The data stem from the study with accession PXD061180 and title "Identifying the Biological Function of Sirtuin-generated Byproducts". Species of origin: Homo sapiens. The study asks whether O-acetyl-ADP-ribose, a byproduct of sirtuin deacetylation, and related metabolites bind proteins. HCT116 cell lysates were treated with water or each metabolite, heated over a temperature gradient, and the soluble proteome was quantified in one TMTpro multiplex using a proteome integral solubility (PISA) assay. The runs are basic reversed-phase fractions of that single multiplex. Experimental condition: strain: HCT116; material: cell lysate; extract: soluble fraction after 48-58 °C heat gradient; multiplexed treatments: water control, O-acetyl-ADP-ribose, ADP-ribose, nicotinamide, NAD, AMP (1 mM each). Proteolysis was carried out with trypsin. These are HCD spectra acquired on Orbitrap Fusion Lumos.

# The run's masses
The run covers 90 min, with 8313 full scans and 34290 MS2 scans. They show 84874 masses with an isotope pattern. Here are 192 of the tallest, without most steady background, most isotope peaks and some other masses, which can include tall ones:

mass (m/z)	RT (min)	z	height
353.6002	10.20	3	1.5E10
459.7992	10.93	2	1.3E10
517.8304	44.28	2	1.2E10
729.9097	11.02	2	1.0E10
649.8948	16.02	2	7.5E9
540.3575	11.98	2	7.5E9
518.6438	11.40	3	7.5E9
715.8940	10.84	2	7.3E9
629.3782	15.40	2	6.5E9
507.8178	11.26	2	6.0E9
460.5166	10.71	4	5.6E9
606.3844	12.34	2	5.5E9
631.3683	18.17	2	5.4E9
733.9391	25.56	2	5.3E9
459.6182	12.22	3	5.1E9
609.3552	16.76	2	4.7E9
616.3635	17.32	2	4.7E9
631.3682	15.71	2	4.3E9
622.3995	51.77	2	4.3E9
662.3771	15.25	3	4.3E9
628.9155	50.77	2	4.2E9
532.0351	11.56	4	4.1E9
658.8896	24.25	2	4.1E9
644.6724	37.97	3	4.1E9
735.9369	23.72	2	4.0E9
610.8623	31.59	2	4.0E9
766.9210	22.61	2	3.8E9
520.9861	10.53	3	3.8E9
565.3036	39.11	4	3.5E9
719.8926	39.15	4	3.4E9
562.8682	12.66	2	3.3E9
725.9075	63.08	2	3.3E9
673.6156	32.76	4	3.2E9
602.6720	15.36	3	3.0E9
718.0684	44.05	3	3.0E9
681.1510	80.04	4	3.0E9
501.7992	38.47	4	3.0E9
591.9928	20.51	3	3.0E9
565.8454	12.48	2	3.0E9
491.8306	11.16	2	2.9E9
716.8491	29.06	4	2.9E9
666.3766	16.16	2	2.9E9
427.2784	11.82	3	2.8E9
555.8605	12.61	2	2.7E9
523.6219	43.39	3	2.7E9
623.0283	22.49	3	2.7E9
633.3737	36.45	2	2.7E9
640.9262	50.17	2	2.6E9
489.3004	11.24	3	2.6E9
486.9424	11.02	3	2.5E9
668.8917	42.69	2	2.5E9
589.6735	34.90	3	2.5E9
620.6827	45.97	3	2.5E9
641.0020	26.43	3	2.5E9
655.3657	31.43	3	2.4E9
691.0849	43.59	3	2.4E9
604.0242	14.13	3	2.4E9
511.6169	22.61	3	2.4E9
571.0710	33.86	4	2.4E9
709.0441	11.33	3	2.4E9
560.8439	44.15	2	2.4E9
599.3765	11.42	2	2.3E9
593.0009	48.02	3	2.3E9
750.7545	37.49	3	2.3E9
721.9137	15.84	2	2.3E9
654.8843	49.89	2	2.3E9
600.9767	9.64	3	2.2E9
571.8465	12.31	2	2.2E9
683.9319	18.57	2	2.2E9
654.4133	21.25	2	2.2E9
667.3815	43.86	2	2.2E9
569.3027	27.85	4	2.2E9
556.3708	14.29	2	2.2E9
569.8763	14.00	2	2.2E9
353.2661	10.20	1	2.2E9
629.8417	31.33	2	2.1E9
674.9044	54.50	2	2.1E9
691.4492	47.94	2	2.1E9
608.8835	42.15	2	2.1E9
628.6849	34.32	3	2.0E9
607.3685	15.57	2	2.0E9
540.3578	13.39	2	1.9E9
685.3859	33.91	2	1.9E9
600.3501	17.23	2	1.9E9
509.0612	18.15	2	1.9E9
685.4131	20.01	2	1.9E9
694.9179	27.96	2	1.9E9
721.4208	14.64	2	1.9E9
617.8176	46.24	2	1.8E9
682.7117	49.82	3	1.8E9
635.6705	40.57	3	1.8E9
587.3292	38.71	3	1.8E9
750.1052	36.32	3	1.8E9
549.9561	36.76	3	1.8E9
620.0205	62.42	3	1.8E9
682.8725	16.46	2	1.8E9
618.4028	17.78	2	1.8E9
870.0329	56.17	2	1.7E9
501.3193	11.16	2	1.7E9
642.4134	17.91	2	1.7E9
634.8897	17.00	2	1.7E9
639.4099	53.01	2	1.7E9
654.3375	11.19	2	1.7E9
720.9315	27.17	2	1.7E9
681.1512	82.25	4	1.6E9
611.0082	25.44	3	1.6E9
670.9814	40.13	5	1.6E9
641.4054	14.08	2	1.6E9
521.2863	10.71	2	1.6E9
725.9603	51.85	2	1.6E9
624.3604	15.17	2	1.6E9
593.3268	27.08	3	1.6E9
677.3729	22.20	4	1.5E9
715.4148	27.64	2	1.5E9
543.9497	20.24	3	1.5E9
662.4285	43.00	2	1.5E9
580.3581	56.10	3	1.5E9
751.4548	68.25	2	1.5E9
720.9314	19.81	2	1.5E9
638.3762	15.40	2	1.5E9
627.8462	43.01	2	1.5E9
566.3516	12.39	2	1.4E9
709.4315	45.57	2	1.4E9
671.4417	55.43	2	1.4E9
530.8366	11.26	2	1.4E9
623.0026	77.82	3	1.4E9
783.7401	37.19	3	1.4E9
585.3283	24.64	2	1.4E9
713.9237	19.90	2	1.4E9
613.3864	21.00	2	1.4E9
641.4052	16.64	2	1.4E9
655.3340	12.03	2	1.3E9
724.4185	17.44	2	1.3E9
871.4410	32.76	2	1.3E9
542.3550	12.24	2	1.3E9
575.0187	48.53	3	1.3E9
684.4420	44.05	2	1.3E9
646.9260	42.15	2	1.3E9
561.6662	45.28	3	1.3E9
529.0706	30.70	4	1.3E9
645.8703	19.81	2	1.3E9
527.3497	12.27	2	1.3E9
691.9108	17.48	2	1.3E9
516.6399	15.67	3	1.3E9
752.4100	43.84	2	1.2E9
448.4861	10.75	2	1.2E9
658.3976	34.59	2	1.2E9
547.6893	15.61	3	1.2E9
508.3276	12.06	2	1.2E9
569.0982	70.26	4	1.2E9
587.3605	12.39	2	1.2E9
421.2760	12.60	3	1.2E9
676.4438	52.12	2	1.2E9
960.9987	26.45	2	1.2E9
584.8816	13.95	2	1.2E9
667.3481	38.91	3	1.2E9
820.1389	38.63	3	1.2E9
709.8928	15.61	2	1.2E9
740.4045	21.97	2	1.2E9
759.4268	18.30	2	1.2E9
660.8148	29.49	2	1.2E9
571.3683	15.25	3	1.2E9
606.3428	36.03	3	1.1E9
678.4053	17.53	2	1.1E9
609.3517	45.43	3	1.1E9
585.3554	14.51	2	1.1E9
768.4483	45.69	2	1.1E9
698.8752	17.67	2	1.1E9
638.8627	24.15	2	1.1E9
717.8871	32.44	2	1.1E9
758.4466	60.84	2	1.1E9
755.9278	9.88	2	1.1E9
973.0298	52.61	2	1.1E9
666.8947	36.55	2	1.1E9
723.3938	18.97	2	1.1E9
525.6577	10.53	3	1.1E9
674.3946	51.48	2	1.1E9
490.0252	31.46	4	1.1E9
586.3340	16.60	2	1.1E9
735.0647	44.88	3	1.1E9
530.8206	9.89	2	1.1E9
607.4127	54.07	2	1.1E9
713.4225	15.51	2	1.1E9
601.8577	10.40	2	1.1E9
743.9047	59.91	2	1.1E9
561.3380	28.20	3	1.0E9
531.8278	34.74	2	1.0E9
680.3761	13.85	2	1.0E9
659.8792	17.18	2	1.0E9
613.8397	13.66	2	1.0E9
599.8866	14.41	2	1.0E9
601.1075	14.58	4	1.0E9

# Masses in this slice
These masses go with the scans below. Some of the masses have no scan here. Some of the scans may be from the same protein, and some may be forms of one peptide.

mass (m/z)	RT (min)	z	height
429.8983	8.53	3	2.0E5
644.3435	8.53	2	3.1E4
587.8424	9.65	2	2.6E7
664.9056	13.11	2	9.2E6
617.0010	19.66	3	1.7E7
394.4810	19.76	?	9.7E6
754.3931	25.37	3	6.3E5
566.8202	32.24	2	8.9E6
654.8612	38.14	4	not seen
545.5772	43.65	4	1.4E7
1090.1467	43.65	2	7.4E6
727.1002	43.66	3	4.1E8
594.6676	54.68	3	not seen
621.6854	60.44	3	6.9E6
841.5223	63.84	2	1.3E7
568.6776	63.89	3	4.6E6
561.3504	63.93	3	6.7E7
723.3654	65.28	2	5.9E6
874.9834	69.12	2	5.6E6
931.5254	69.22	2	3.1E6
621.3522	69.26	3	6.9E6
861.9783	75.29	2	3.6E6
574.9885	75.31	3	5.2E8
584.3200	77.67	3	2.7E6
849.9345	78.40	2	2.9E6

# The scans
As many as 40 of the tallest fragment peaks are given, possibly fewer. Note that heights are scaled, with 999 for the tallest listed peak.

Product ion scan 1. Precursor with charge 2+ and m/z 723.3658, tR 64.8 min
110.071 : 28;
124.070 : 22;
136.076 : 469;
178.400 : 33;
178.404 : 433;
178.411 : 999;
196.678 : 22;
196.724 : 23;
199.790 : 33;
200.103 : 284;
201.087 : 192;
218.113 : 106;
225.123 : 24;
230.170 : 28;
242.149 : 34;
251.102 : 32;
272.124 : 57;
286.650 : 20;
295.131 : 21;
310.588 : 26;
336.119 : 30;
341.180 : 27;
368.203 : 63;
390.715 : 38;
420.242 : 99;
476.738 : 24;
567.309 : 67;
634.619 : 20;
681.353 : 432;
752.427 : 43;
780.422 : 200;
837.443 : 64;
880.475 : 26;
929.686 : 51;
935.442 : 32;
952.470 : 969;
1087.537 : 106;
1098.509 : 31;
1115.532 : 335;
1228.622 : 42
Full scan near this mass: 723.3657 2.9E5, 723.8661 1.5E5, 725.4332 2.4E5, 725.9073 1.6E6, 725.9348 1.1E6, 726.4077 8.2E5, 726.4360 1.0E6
Peptide candidates:
1. [TMTpro]-DFNVGDYIQA - very high
Source protein: Glycogen phosphorylase, liver form (PYGL, P06737)
Fragment matches: 218.11: y2+ | 420.24: b1+ | 567.31: b2+ | 681.35: b3+ | 780.42: b4+ | 837.44: b5+ | 952.47: b6+ | 1115.53: b7+ | 1228.62: b8+ | 200.10: y2-H2O+ | 201.09: y2-NH3+ | 935.44: b6-NH3+ | 1098.51: b7-NH3+ | 752.43: a4+ | 1087.54: a7+ | 242.15: int IQ | 272.12: int VGD | 336.12: int GDY | 136.08: imm. Y

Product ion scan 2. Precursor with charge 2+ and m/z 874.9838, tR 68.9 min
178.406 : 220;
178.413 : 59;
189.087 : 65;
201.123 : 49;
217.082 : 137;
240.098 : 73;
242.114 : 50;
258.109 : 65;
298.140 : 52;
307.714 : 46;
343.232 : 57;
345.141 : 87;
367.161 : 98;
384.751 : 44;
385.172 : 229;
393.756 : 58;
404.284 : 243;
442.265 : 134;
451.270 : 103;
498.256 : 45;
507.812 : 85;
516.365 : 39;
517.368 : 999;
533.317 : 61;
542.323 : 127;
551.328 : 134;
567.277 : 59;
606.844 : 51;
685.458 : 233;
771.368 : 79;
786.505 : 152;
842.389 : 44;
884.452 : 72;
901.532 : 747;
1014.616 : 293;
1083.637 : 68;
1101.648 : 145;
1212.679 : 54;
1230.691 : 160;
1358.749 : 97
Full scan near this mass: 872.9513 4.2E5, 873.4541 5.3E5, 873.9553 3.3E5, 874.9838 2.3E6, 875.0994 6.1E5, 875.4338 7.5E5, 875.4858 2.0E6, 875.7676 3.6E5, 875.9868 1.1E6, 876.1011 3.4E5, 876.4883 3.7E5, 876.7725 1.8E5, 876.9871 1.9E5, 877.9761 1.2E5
Peptide candidates:
1. [TMTpro]-VIPATDLSEQISTA - very high
Source protein: Glycogen phosphorylase, liver form (PYGL, P06737)
Fragment matches: 404.28: b1+ | 517.37: b2+ | 685.46: b4+ | 786.51: b5+ | 901.53: b6+ | 1014.62: b7+ | 1101.65: b8+ | 1230.69: b9+ | 1358.75: b10+ | 1083.64: b8-H2O+ | 1212.68: b9-H2O+ | 189.09: int ST | 201.12: int LS | 217.08: int TD | 240.10: int EQ-H2O | 258.11: int EQ | 345.14: int SEQ | 385.17: int PATD | 498.26: int PATDL

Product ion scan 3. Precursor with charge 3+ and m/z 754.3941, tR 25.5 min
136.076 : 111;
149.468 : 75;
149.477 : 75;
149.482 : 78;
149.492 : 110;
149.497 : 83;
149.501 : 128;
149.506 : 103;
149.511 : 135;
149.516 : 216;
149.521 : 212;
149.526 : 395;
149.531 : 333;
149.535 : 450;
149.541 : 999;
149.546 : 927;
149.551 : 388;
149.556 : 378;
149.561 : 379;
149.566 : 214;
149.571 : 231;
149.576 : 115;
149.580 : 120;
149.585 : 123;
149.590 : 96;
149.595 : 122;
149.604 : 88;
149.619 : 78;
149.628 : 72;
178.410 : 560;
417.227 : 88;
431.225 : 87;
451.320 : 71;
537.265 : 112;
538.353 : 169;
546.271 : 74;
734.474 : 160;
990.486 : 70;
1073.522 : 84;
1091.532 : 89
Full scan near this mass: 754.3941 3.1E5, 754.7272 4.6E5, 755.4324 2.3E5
Peptide candidates:
1. [TMTpro]-E[Dehydrated]QGPYETYEGSPVSK[TMTpro] - very low
2. [TMTpro]-EQGPYE[Dehydrated]TYEGSPVSK[TMTpro] - very low
Localization is not certain.
Source protein: Ribonucleoside-diphosphate reductase large subunit (RRM1, P23921), if the peptide is right
Fragment matches, assuming the first: 451.32: y1+ | 538.35: y2+ | 734.47: y4+ | 990.49: b6+ | 1091.53: b7+ | 1073.52: b7-H2O+ | 136.08: imm. Y

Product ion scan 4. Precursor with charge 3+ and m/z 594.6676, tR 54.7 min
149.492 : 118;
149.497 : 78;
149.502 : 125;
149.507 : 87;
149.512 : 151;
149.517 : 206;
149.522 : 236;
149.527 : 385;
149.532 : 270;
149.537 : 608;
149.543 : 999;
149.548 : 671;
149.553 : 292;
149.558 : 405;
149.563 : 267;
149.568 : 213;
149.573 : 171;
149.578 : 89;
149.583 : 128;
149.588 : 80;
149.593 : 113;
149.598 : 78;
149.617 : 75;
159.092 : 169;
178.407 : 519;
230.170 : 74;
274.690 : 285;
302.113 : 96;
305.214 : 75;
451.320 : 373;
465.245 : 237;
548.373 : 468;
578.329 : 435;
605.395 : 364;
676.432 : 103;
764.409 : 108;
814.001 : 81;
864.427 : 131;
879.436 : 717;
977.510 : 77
Peptide candidates:
1. [TMTpro]-C[Carbamidomethyl]LWDINAGPK[TMTpro] - very high
Source protein: Histone-binding protein RBBP7 (RBBP7, Q16576)
Fragment matches: 451.32: y1+ | 548.37: y2+ | 274.69: y2++ | 605.40: y3+ | 676.43: y4+ | 465.25: b1+ | 578.33: b2+ | 764.41: b3+ | 879.44: b4+ | 159.09: imm. W | 305.21: whole tag

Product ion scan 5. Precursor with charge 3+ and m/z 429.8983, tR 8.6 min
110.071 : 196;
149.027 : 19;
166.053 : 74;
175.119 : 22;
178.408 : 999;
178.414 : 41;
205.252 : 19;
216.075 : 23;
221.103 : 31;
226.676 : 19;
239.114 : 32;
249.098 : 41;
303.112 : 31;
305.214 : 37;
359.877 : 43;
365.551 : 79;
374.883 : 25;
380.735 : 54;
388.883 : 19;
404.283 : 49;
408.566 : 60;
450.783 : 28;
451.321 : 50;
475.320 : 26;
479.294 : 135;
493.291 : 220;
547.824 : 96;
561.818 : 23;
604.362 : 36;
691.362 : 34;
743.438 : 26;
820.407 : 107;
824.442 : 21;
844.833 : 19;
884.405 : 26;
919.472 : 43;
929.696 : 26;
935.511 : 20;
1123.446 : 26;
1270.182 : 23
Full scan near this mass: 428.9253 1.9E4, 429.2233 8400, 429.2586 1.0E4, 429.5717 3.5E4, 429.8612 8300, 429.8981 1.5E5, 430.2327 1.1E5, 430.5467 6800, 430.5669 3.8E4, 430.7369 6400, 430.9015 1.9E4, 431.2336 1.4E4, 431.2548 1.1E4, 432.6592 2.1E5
Peptide candidates:
1. [TMTpro]-VAERPQHM[Oxidation] - very high
Source protein: Ribonucleoside-diphosphate reductase large subunit (RRM1, P23921)
Fragment matches: 166.05: y1+ | 303.11: y2+ | 884.41: y7+ | 404.28: b1+ | 475.32: b2+ | 604.36: b3+ | 380.74: b4++ | 493.29: b6++ | 561.82: b7++ | 239.11: y2-CH4SO+ | 820.41: y7-CH4SO+ | 743.44: b4-NH3+ | 408.57: p-CH4SO+++ | 110.07: imm. H | 305.21: whole tag

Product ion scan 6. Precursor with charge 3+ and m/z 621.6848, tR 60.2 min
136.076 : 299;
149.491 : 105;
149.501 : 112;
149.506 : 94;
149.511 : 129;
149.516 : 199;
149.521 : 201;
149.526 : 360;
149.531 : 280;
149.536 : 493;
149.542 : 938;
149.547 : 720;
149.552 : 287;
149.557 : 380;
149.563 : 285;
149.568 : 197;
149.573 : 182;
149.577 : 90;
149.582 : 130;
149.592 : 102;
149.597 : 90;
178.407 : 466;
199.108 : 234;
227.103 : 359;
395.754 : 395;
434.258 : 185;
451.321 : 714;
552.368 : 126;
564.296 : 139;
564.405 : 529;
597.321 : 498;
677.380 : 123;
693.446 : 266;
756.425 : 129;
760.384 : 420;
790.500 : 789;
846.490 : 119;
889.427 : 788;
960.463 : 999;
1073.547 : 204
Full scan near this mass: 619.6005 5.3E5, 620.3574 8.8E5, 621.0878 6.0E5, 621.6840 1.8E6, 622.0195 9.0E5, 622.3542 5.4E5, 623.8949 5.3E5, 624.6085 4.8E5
Peptide candidates:
1. [TMTpro]-EYYEALPELK[TMTpro] - very high
Source protein: Glycogen phosphorylase, liver form (PYGL, P06737)
Fragment matches: 451.32: y1+ | 564.41: y2+ | 693.45: y3+ | 790.50: y4+ | 395.75: y4++ | 434.26: b1+ | 597.32: b2+ | 760.38: b3+ | 889.43: b4+ | 960.46: b5+ | 1073.55: b6+ | 199.11: int PE-CO | 227.10: int PE | 136.08: imm. Y

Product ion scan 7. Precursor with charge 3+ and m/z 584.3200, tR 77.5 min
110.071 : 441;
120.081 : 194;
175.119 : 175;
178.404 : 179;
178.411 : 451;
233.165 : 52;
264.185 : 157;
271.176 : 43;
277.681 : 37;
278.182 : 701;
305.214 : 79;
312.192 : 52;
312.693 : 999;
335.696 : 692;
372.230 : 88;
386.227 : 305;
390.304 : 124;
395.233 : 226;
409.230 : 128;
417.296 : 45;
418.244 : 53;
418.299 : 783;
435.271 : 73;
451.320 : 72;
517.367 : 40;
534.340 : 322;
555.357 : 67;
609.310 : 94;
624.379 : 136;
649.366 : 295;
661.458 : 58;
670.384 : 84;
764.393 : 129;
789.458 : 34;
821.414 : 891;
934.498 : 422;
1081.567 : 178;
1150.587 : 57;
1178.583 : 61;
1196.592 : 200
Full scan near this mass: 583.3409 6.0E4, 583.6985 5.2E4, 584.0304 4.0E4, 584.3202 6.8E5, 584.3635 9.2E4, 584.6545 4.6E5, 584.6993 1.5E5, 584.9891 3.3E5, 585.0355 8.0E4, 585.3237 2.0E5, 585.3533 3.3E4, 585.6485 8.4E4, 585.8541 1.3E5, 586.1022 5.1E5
Peptide candidates:
1. [TMTpro]-LHS[Formyl]FLGDDVFLR - high
Source protein: Glycogen phosphorylase, liver form (PYGL, P06737)
Fragment matches: 175.12: y1+ | 435.27: y3+ | 534.34: y4+ | 649.37: y5+ | 764.39: y6+ | 821.41: y7+ | 934.50: y8+ | 1081.57: y9+ | 1196.59: y10+ | 418.30: b1+ | 555.36: b2+ | 278.18: b2++ | 670.38: b3+ | 335.70: b3++ | 409.23: b4++ | 609.31: b8++ | 271.18: y2-NH3+ | 418.24: y3-NH3+ | 1178.58: y10-H2O+ | 390.30: a1+ | 110.07: imm. H | 120.08: imm. F | 305.21: whole tag

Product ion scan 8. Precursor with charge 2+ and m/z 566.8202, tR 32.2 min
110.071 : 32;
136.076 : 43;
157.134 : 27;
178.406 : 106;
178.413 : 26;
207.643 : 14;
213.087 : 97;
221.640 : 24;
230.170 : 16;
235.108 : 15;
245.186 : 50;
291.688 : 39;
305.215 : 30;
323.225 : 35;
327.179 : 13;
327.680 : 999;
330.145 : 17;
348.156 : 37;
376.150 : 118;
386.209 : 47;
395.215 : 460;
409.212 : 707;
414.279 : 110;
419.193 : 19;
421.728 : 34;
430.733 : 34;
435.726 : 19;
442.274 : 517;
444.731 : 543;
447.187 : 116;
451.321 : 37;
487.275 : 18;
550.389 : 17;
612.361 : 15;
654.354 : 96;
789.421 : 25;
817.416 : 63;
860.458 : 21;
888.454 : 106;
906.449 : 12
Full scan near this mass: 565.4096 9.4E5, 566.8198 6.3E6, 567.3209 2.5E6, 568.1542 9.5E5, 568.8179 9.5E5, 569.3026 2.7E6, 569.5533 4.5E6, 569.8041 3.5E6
Peptide candidates:
1. [TMTpro]-HPDYAIL - moderate
Source protein: Ribonucleoside-diphosphate reductase large subunit (RRM1, P23921), if the peptide is right
Fragment matches: 245.19: y2+ | 442.27: b1+ | 654.35: b3+ | 817.42: b4+ | 409.21: b4++ | 888.45: b5+ | 444.73: b5++ | 435.73: b5-H2O++ | 414.28: a1+ | 789.42: a4+ | 860.46: a5+ | 213.09: int PD | 235.11: int YA | 376.15: int PDY | 447.19: int PDYA | 110.07: imm. H | 136.08: imm. Y | 305.22: whole tag

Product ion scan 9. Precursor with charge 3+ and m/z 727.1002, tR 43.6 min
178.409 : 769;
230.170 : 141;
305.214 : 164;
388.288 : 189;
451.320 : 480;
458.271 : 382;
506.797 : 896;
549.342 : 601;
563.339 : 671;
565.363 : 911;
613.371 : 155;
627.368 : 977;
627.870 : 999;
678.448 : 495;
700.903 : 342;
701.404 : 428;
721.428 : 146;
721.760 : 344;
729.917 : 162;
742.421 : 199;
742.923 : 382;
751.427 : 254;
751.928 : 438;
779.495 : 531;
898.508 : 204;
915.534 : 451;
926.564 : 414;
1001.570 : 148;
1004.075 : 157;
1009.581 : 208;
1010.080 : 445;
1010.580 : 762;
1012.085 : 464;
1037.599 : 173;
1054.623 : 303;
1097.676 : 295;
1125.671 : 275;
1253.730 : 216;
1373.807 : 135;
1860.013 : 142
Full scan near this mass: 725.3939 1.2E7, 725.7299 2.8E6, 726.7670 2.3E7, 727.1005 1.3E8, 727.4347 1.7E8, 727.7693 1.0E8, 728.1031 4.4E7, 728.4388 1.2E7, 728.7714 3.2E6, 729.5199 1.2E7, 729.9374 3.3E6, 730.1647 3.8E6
Peptide candidates:
1. [TMTpro]-TRPAANPIQFTLNK[TMTpro] - very high
Source protein: Ribonucleoside-diphosphate reductase large subunit (RRM1, P23921)
Fragment matches: 451.32: y1+ | 565.36: y2+ | 678.45: y3+ | 779.50: y4+ | 926.56: y5+ | 1054.62: y6+ | 915.53: b6+ | 458.27: b6++ | 506.80: b7++ | 1125.67: b8+ | 563.34: b8++ | 1253.73: b9+ | 627.37: b9++ | 700.90: b10++ | 751.43: b11++ | 1037.60: y6-NH3+ | 898.51: b6-NH3+ | 742.42: b11-H2O++ | 1097.68: a8+ | 721.43: p-NH3+++ | 305.21: whole tag | 627.87: b9++ isotope | 701.40: b10++ isotope | 721.76: p-NH3+++ isotope | 751.93: b11++ isotope

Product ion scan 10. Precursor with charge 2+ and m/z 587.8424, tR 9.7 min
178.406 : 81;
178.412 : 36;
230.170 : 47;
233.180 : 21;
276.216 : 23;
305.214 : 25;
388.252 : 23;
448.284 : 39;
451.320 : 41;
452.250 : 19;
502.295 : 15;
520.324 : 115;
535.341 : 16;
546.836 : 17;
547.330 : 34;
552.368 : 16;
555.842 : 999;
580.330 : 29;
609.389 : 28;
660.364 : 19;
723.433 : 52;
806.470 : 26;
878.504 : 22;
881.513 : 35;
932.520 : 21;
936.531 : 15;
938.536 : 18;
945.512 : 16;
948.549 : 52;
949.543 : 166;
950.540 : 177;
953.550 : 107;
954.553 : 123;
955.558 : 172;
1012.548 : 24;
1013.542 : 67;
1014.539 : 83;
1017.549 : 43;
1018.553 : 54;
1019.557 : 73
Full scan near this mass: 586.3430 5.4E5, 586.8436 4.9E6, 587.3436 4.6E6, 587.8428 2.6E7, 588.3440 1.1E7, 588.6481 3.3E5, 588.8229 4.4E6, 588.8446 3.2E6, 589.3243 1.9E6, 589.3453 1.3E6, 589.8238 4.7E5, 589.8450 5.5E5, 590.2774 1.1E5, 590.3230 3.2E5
Peptide candidates: none found

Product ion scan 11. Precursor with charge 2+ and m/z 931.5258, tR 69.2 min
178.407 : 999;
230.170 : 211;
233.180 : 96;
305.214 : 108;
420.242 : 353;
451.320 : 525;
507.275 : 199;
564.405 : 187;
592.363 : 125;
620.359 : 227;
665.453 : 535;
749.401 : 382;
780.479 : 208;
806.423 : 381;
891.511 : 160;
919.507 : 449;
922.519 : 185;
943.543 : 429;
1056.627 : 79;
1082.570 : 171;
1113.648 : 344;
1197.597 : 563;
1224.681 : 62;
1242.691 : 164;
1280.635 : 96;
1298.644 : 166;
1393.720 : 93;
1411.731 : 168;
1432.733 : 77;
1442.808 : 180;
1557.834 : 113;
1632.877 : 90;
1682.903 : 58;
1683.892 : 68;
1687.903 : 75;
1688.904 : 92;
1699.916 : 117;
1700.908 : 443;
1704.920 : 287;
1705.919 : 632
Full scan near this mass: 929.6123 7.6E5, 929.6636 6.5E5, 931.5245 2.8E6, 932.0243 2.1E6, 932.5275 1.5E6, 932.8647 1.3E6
Peptide candidates:
1. [TMTpro]-DSIEGIYDTLK[TMTpro] - very high
Source protein: Ribonucleoside-diphosphate reductase large subunit (RRM1, P23921)
Fragment matches: 451.32: y1+ | 564.41: y2+ | 665.45: y3+ | 780.48: y4+ | 943.54: y5+ | 1056.63: y6+ | 1113.65: y7+ | 1242.69: y8+ | 1442.81: y10+ | 420.24: b1+ | 507.28: b2+ | 620.36: b3+ | 749.40: b4+ | 806.42: b5+ | 919.51: b6+ | 1082.57: b7+ | 1197.60: b8+ | 1298.64: b9+ | 1411.73: b10+ | 1224.68: y8-H2O+ | 1280.64: b9-H2O+ | 1393.72: b10-H2O+ | 592.36: a3+ | 891.51: a6+ | 922.52: p-H2O++ | 305.21: whole tag

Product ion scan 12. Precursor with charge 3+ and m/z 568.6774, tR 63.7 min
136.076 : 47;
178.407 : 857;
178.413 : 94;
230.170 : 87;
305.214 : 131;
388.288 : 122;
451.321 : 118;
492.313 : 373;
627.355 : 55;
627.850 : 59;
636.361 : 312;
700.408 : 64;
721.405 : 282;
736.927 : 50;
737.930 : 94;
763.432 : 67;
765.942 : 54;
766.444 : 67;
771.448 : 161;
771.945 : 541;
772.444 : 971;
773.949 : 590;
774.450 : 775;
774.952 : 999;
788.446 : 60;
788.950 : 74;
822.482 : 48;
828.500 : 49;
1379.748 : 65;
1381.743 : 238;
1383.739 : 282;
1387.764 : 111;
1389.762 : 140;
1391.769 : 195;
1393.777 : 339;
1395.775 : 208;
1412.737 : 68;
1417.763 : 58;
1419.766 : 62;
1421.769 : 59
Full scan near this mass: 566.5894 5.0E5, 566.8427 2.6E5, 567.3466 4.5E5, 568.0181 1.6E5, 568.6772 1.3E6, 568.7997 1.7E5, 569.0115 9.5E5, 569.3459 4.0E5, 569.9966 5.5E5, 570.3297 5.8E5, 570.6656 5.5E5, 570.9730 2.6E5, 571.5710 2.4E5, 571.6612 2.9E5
Peptide candidates: unidentified

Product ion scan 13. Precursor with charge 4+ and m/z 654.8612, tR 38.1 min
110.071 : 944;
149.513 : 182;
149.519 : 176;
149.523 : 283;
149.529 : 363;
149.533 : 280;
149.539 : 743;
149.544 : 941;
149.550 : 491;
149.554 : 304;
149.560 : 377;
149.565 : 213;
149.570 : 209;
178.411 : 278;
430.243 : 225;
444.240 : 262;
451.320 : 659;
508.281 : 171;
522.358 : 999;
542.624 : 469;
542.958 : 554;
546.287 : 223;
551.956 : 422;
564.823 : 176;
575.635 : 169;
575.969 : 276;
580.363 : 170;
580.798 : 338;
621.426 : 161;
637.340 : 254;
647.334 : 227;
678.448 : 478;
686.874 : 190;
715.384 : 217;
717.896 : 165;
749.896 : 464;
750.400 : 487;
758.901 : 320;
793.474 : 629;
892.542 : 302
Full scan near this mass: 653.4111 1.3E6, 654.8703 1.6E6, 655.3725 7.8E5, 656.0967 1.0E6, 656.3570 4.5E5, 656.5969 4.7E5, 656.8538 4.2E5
Peptide candidates:
1. [TMTpro]-INM[Oxidation]AHLC[Carbamidomethyl]IVGSHAVN[Deamidated]GVAK[TMTpro] - very high
Source protein: Glycogen phosphorylase, liver form (PYGL, P06737)
Fragment matches: 451.32: y1+ | 522.36: y2+ | 621.43: y3+ | 678.45: y4+ | 793.47: y5+ | 892.54: y6+ | 444.24: b5++ | 580.80: b7++ | 637.34: b8++ | 686.87: b9++ | 715.38: b10++ | 758.90: b11++ | 551.96: b12+++ | 575.64: b13+++ | 749.90: b11-H2O++ | 110.07: imm. H | 575.97: b13+++ isotope | 750.40: b11-H2O++ isotope

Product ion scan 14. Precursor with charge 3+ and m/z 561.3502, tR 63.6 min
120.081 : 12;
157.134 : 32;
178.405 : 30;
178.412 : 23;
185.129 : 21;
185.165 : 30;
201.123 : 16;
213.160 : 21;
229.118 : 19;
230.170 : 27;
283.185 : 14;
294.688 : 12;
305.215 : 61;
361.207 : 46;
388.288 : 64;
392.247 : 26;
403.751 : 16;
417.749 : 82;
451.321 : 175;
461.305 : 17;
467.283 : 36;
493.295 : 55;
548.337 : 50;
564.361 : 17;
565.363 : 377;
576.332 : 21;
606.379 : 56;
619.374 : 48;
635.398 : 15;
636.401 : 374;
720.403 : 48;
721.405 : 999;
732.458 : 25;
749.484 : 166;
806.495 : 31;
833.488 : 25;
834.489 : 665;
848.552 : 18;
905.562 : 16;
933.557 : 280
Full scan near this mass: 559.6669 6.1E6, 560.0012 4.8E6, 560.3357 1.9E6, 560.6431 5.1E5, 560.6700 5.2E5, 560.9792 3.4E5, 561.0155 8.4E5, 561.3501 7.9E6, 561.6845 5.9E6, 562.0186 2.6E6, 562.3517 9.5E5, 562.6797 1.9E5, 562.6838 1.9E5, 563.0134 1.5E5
Peptide candidates:
1. [TMTpro]-STLDIVLANK[TMTpro] - very high
Source protein: Ribonucleoside-diphosphate reductase large subunit (RRM1, P23921)
Fragment matches: 451.32: y1+ | 565.36: y2+ | 283.19: y2++ | 636.40: y3+ | 749.48: y4+ | 848.55: y5+ | 392.25: b1+ | 493.30: b2+ | 606.38: b3+ | 721.41: b4+ | 834.49: b5+ | 933.56: b6+ | 548.34: y2-NH3+ | 619.37: y3-NH3+ | 732.46: y4-NH3+ | 806.50: a5+ | 905.56: a6+ | 157.13: int LA-CO | 185.13: int LA | 185.17: int IV-CO | 201.12: int LD-CO | 213.16: int IV | 229.12: int LD | 305.22: whole tag

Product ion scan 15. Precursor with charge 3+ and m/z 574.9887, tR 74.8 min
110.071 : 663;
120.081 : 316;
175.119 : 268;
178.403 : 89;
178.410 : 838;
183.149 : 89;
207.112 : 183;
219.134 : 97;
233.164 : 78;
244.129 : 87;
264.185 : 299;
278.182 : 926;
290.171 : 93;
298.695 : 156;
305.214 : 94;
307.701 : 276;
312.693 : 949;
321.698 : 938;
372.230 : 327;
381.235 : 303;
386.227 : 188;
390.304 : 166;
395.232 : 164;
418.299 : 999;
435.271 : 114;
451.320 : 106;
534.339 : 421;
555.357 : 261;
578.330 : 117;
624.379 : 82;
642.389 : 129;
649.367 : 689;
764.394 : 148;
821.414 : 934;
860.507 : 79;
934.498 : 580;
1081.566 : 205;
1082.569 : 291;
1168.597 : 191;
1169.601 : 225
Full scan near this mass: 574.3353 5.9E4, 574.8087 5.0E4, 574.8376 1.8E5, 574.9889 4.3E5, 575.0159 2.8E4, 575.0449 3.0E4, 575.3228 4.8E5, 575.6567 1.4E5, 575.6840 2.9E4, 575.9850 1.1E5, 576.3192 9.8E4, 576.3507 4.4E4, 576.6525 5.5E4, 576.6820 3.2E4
Compared with scan 7, the neutral mass is about 27.99 Da lighter. Shared peaks include scan 7's y1+, y3+, y4+, y5+, y6+, y7+, y8+ and y9+. Moved by the same mass, divided by the ion's charge: that scan's b3+ to 642.39, b3++ to 321.70, b4++ to 395.23, y10+ to 1168.60.
Peptide candidates:
1. [TMTpro]-LHSFLGDDVFLR - very high
Source protein: Glycogen phosphorylase, liver form (PYGL, P06737)
Fragment matches: 175.12: y1+ | 435.27: y3+ | 534.34: y4+ | 649.37: y5+ | 764.39: y6+ | 821.41: y7+ | 934.50: y8+ | 1081.57: y9+ | 1168.60: y10+ | 418.30: b1+ | 555.36: b2+ | 278.18: b2++ | 642.39: b3+ | 321.70: b3++ | 395.23: b4++ | 624.38: b3-H2O+ | 312.69: b3-H2O++ | 386.23: b4-H2O++ | 390.30: a1+ | 110.07: imm. H | 120.08: imm. F | 305.21: whole tag | 1169.60: y10+ isotope

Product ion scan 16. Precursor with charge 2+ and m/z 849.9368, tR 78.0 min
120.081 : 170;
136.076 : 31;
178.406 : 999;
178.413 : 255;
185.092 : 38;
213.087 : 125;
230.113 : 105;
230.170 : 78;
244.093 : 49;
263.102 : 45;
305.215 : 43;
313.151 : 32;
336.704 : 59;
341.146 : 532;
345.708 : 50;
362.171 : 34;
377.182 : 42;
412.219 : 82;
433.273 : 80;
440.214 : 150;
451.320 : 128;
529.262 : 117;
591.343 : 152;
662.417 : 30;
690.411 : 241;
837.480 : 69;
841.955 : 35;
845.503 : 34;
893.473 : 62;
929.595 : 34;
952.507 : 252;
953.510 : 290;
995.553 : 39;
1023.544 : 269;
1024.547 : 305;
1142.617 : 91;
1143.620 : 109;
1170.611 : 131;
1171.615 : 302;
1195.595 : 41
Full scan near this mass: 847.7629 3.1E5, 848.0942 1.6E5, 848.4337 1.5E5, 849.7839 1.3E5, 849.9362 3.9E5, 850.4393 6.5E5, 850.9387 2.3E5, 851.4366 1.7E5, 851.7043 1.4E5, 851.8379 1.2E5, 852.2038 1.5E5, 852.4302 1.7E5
Peptide candidates:
1. [TMTpro]-GAGTVFDAFPDQVA - very high
Source protein: Glycogen phosphorylase, liver form (PYGL, P06737)
Fragment matches: 529.26: y5+ | 433.27: b2+ | 591.34: b4+ | 690.41: b5+ | 837.48: b6+ | 952.51: b7+ | 1023.54: b8+ | 1170.61: b9+ | 662.42: a5+ | 995.55: a8+ | 1142.62: a9+ | 230.11: int AGT | 341.15: int PDQ | 362.17: int VFD | 440.21: int PDQV | 120.08: imm. F | 305.22: whole tag | 953.51: b7+ isotope | 1024.55: b8+ isotope | 1143.62: a9+ isotope

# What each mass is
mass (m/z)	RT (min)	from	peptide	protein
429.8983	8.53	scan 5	[TMTpro]-VAERPQHM[Oxidation]	RRM1
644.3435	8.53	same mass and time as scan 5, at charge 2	[TMTpro]-VAERPQHM[Oxidation]	RRM1
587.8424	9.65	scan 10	no label	-
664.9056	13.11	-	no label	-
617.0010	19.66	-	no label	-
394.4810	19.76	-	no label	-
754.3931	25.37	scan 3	[TMTpro]-E[Dehydrated]QGPYETYEGSPVSK[TMTpro] (only a guess)	RRM1, if the peptide is right
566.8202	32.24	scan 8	[TMTpro]-HPDYAIL (uncertain)	RRM1, if the peptide is right
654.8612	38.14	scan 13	[TMTpro]-INM[Oxidation]AHLC[Carbamidomethyl]IVGSHAVN[Deamidated]GVAK[TMTpro]	PYGL
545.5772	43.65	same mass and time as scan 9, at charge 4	[TMTpro]-TRPAANPIQFTLNK[TMTpro]	RRM1
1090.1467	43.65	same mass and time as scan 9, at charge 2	[TMTpro]-TRPAANPIQFTLNK[TMTpro]	RRM1
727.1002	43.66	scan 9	[TMTpro]-TRPAANPIQFTLNK[TMTpro]	RRM1
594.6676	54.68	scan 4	[TMTpro]-C[Carbamidomethyl]LWDINAGPK[TMTpro]	RBBP7
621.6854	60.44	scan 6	[TMTpro]-EYYEALPELK[TMTpro]	PYGL
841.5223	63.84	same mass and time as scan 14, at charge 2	[TMTpro]-STLDIVLANK[TMTpro]	RRM1
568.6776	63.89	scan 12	no label	-
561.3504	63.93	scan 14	[TMTpro]-STLDIVLANK[TMTpro]	RRM1
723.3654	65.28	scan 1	[TMTpro]-DFNVGDYIQA	PYGL
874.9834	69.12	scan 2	[TMTpro]-VIPATDLSEQISTA	PYGL
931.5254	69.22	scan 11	[TMTpro]-DSIEGIYDTLK[TMTpro]	RRM1
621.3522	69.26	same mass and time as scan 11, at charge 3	[TMTpro]-DSIEGIYDTLK[TMTpro]	RRM1
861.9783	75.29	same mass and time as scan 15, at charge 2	[TMTpro]-LHSFLGDDVFLR	PYGL
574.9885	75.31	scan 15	[TMTpro]-LHSFLGDDVFLR	PYGL
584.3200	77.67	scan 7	[TMTpro]-LHS[Formyl]FLGDDVFLR	PYGL
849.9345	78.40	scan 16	[TMTpro]-GAGTVFDAFPDQVA	PYGL

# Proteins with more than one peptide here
- Scans 1, 2, 6, 7, 13, 15 and 16: 6 peptides of Glycogen phosphorylase, liver form (PYGL, P06737). These scans cover residues 257-266, 322-335, 440-458, 522-533, 657-670 and 731-740 of its 847 residues.
- Scans 5, 9, 11 and 14: 4 peptides of Ribonucleoside-diphosphate reductase large subunit (RRM1, P23921). These scans cover residues 119-128, 163-170, 226-236 and 741-754 of its 792 residues. Scans 3 and 8 may belong here too.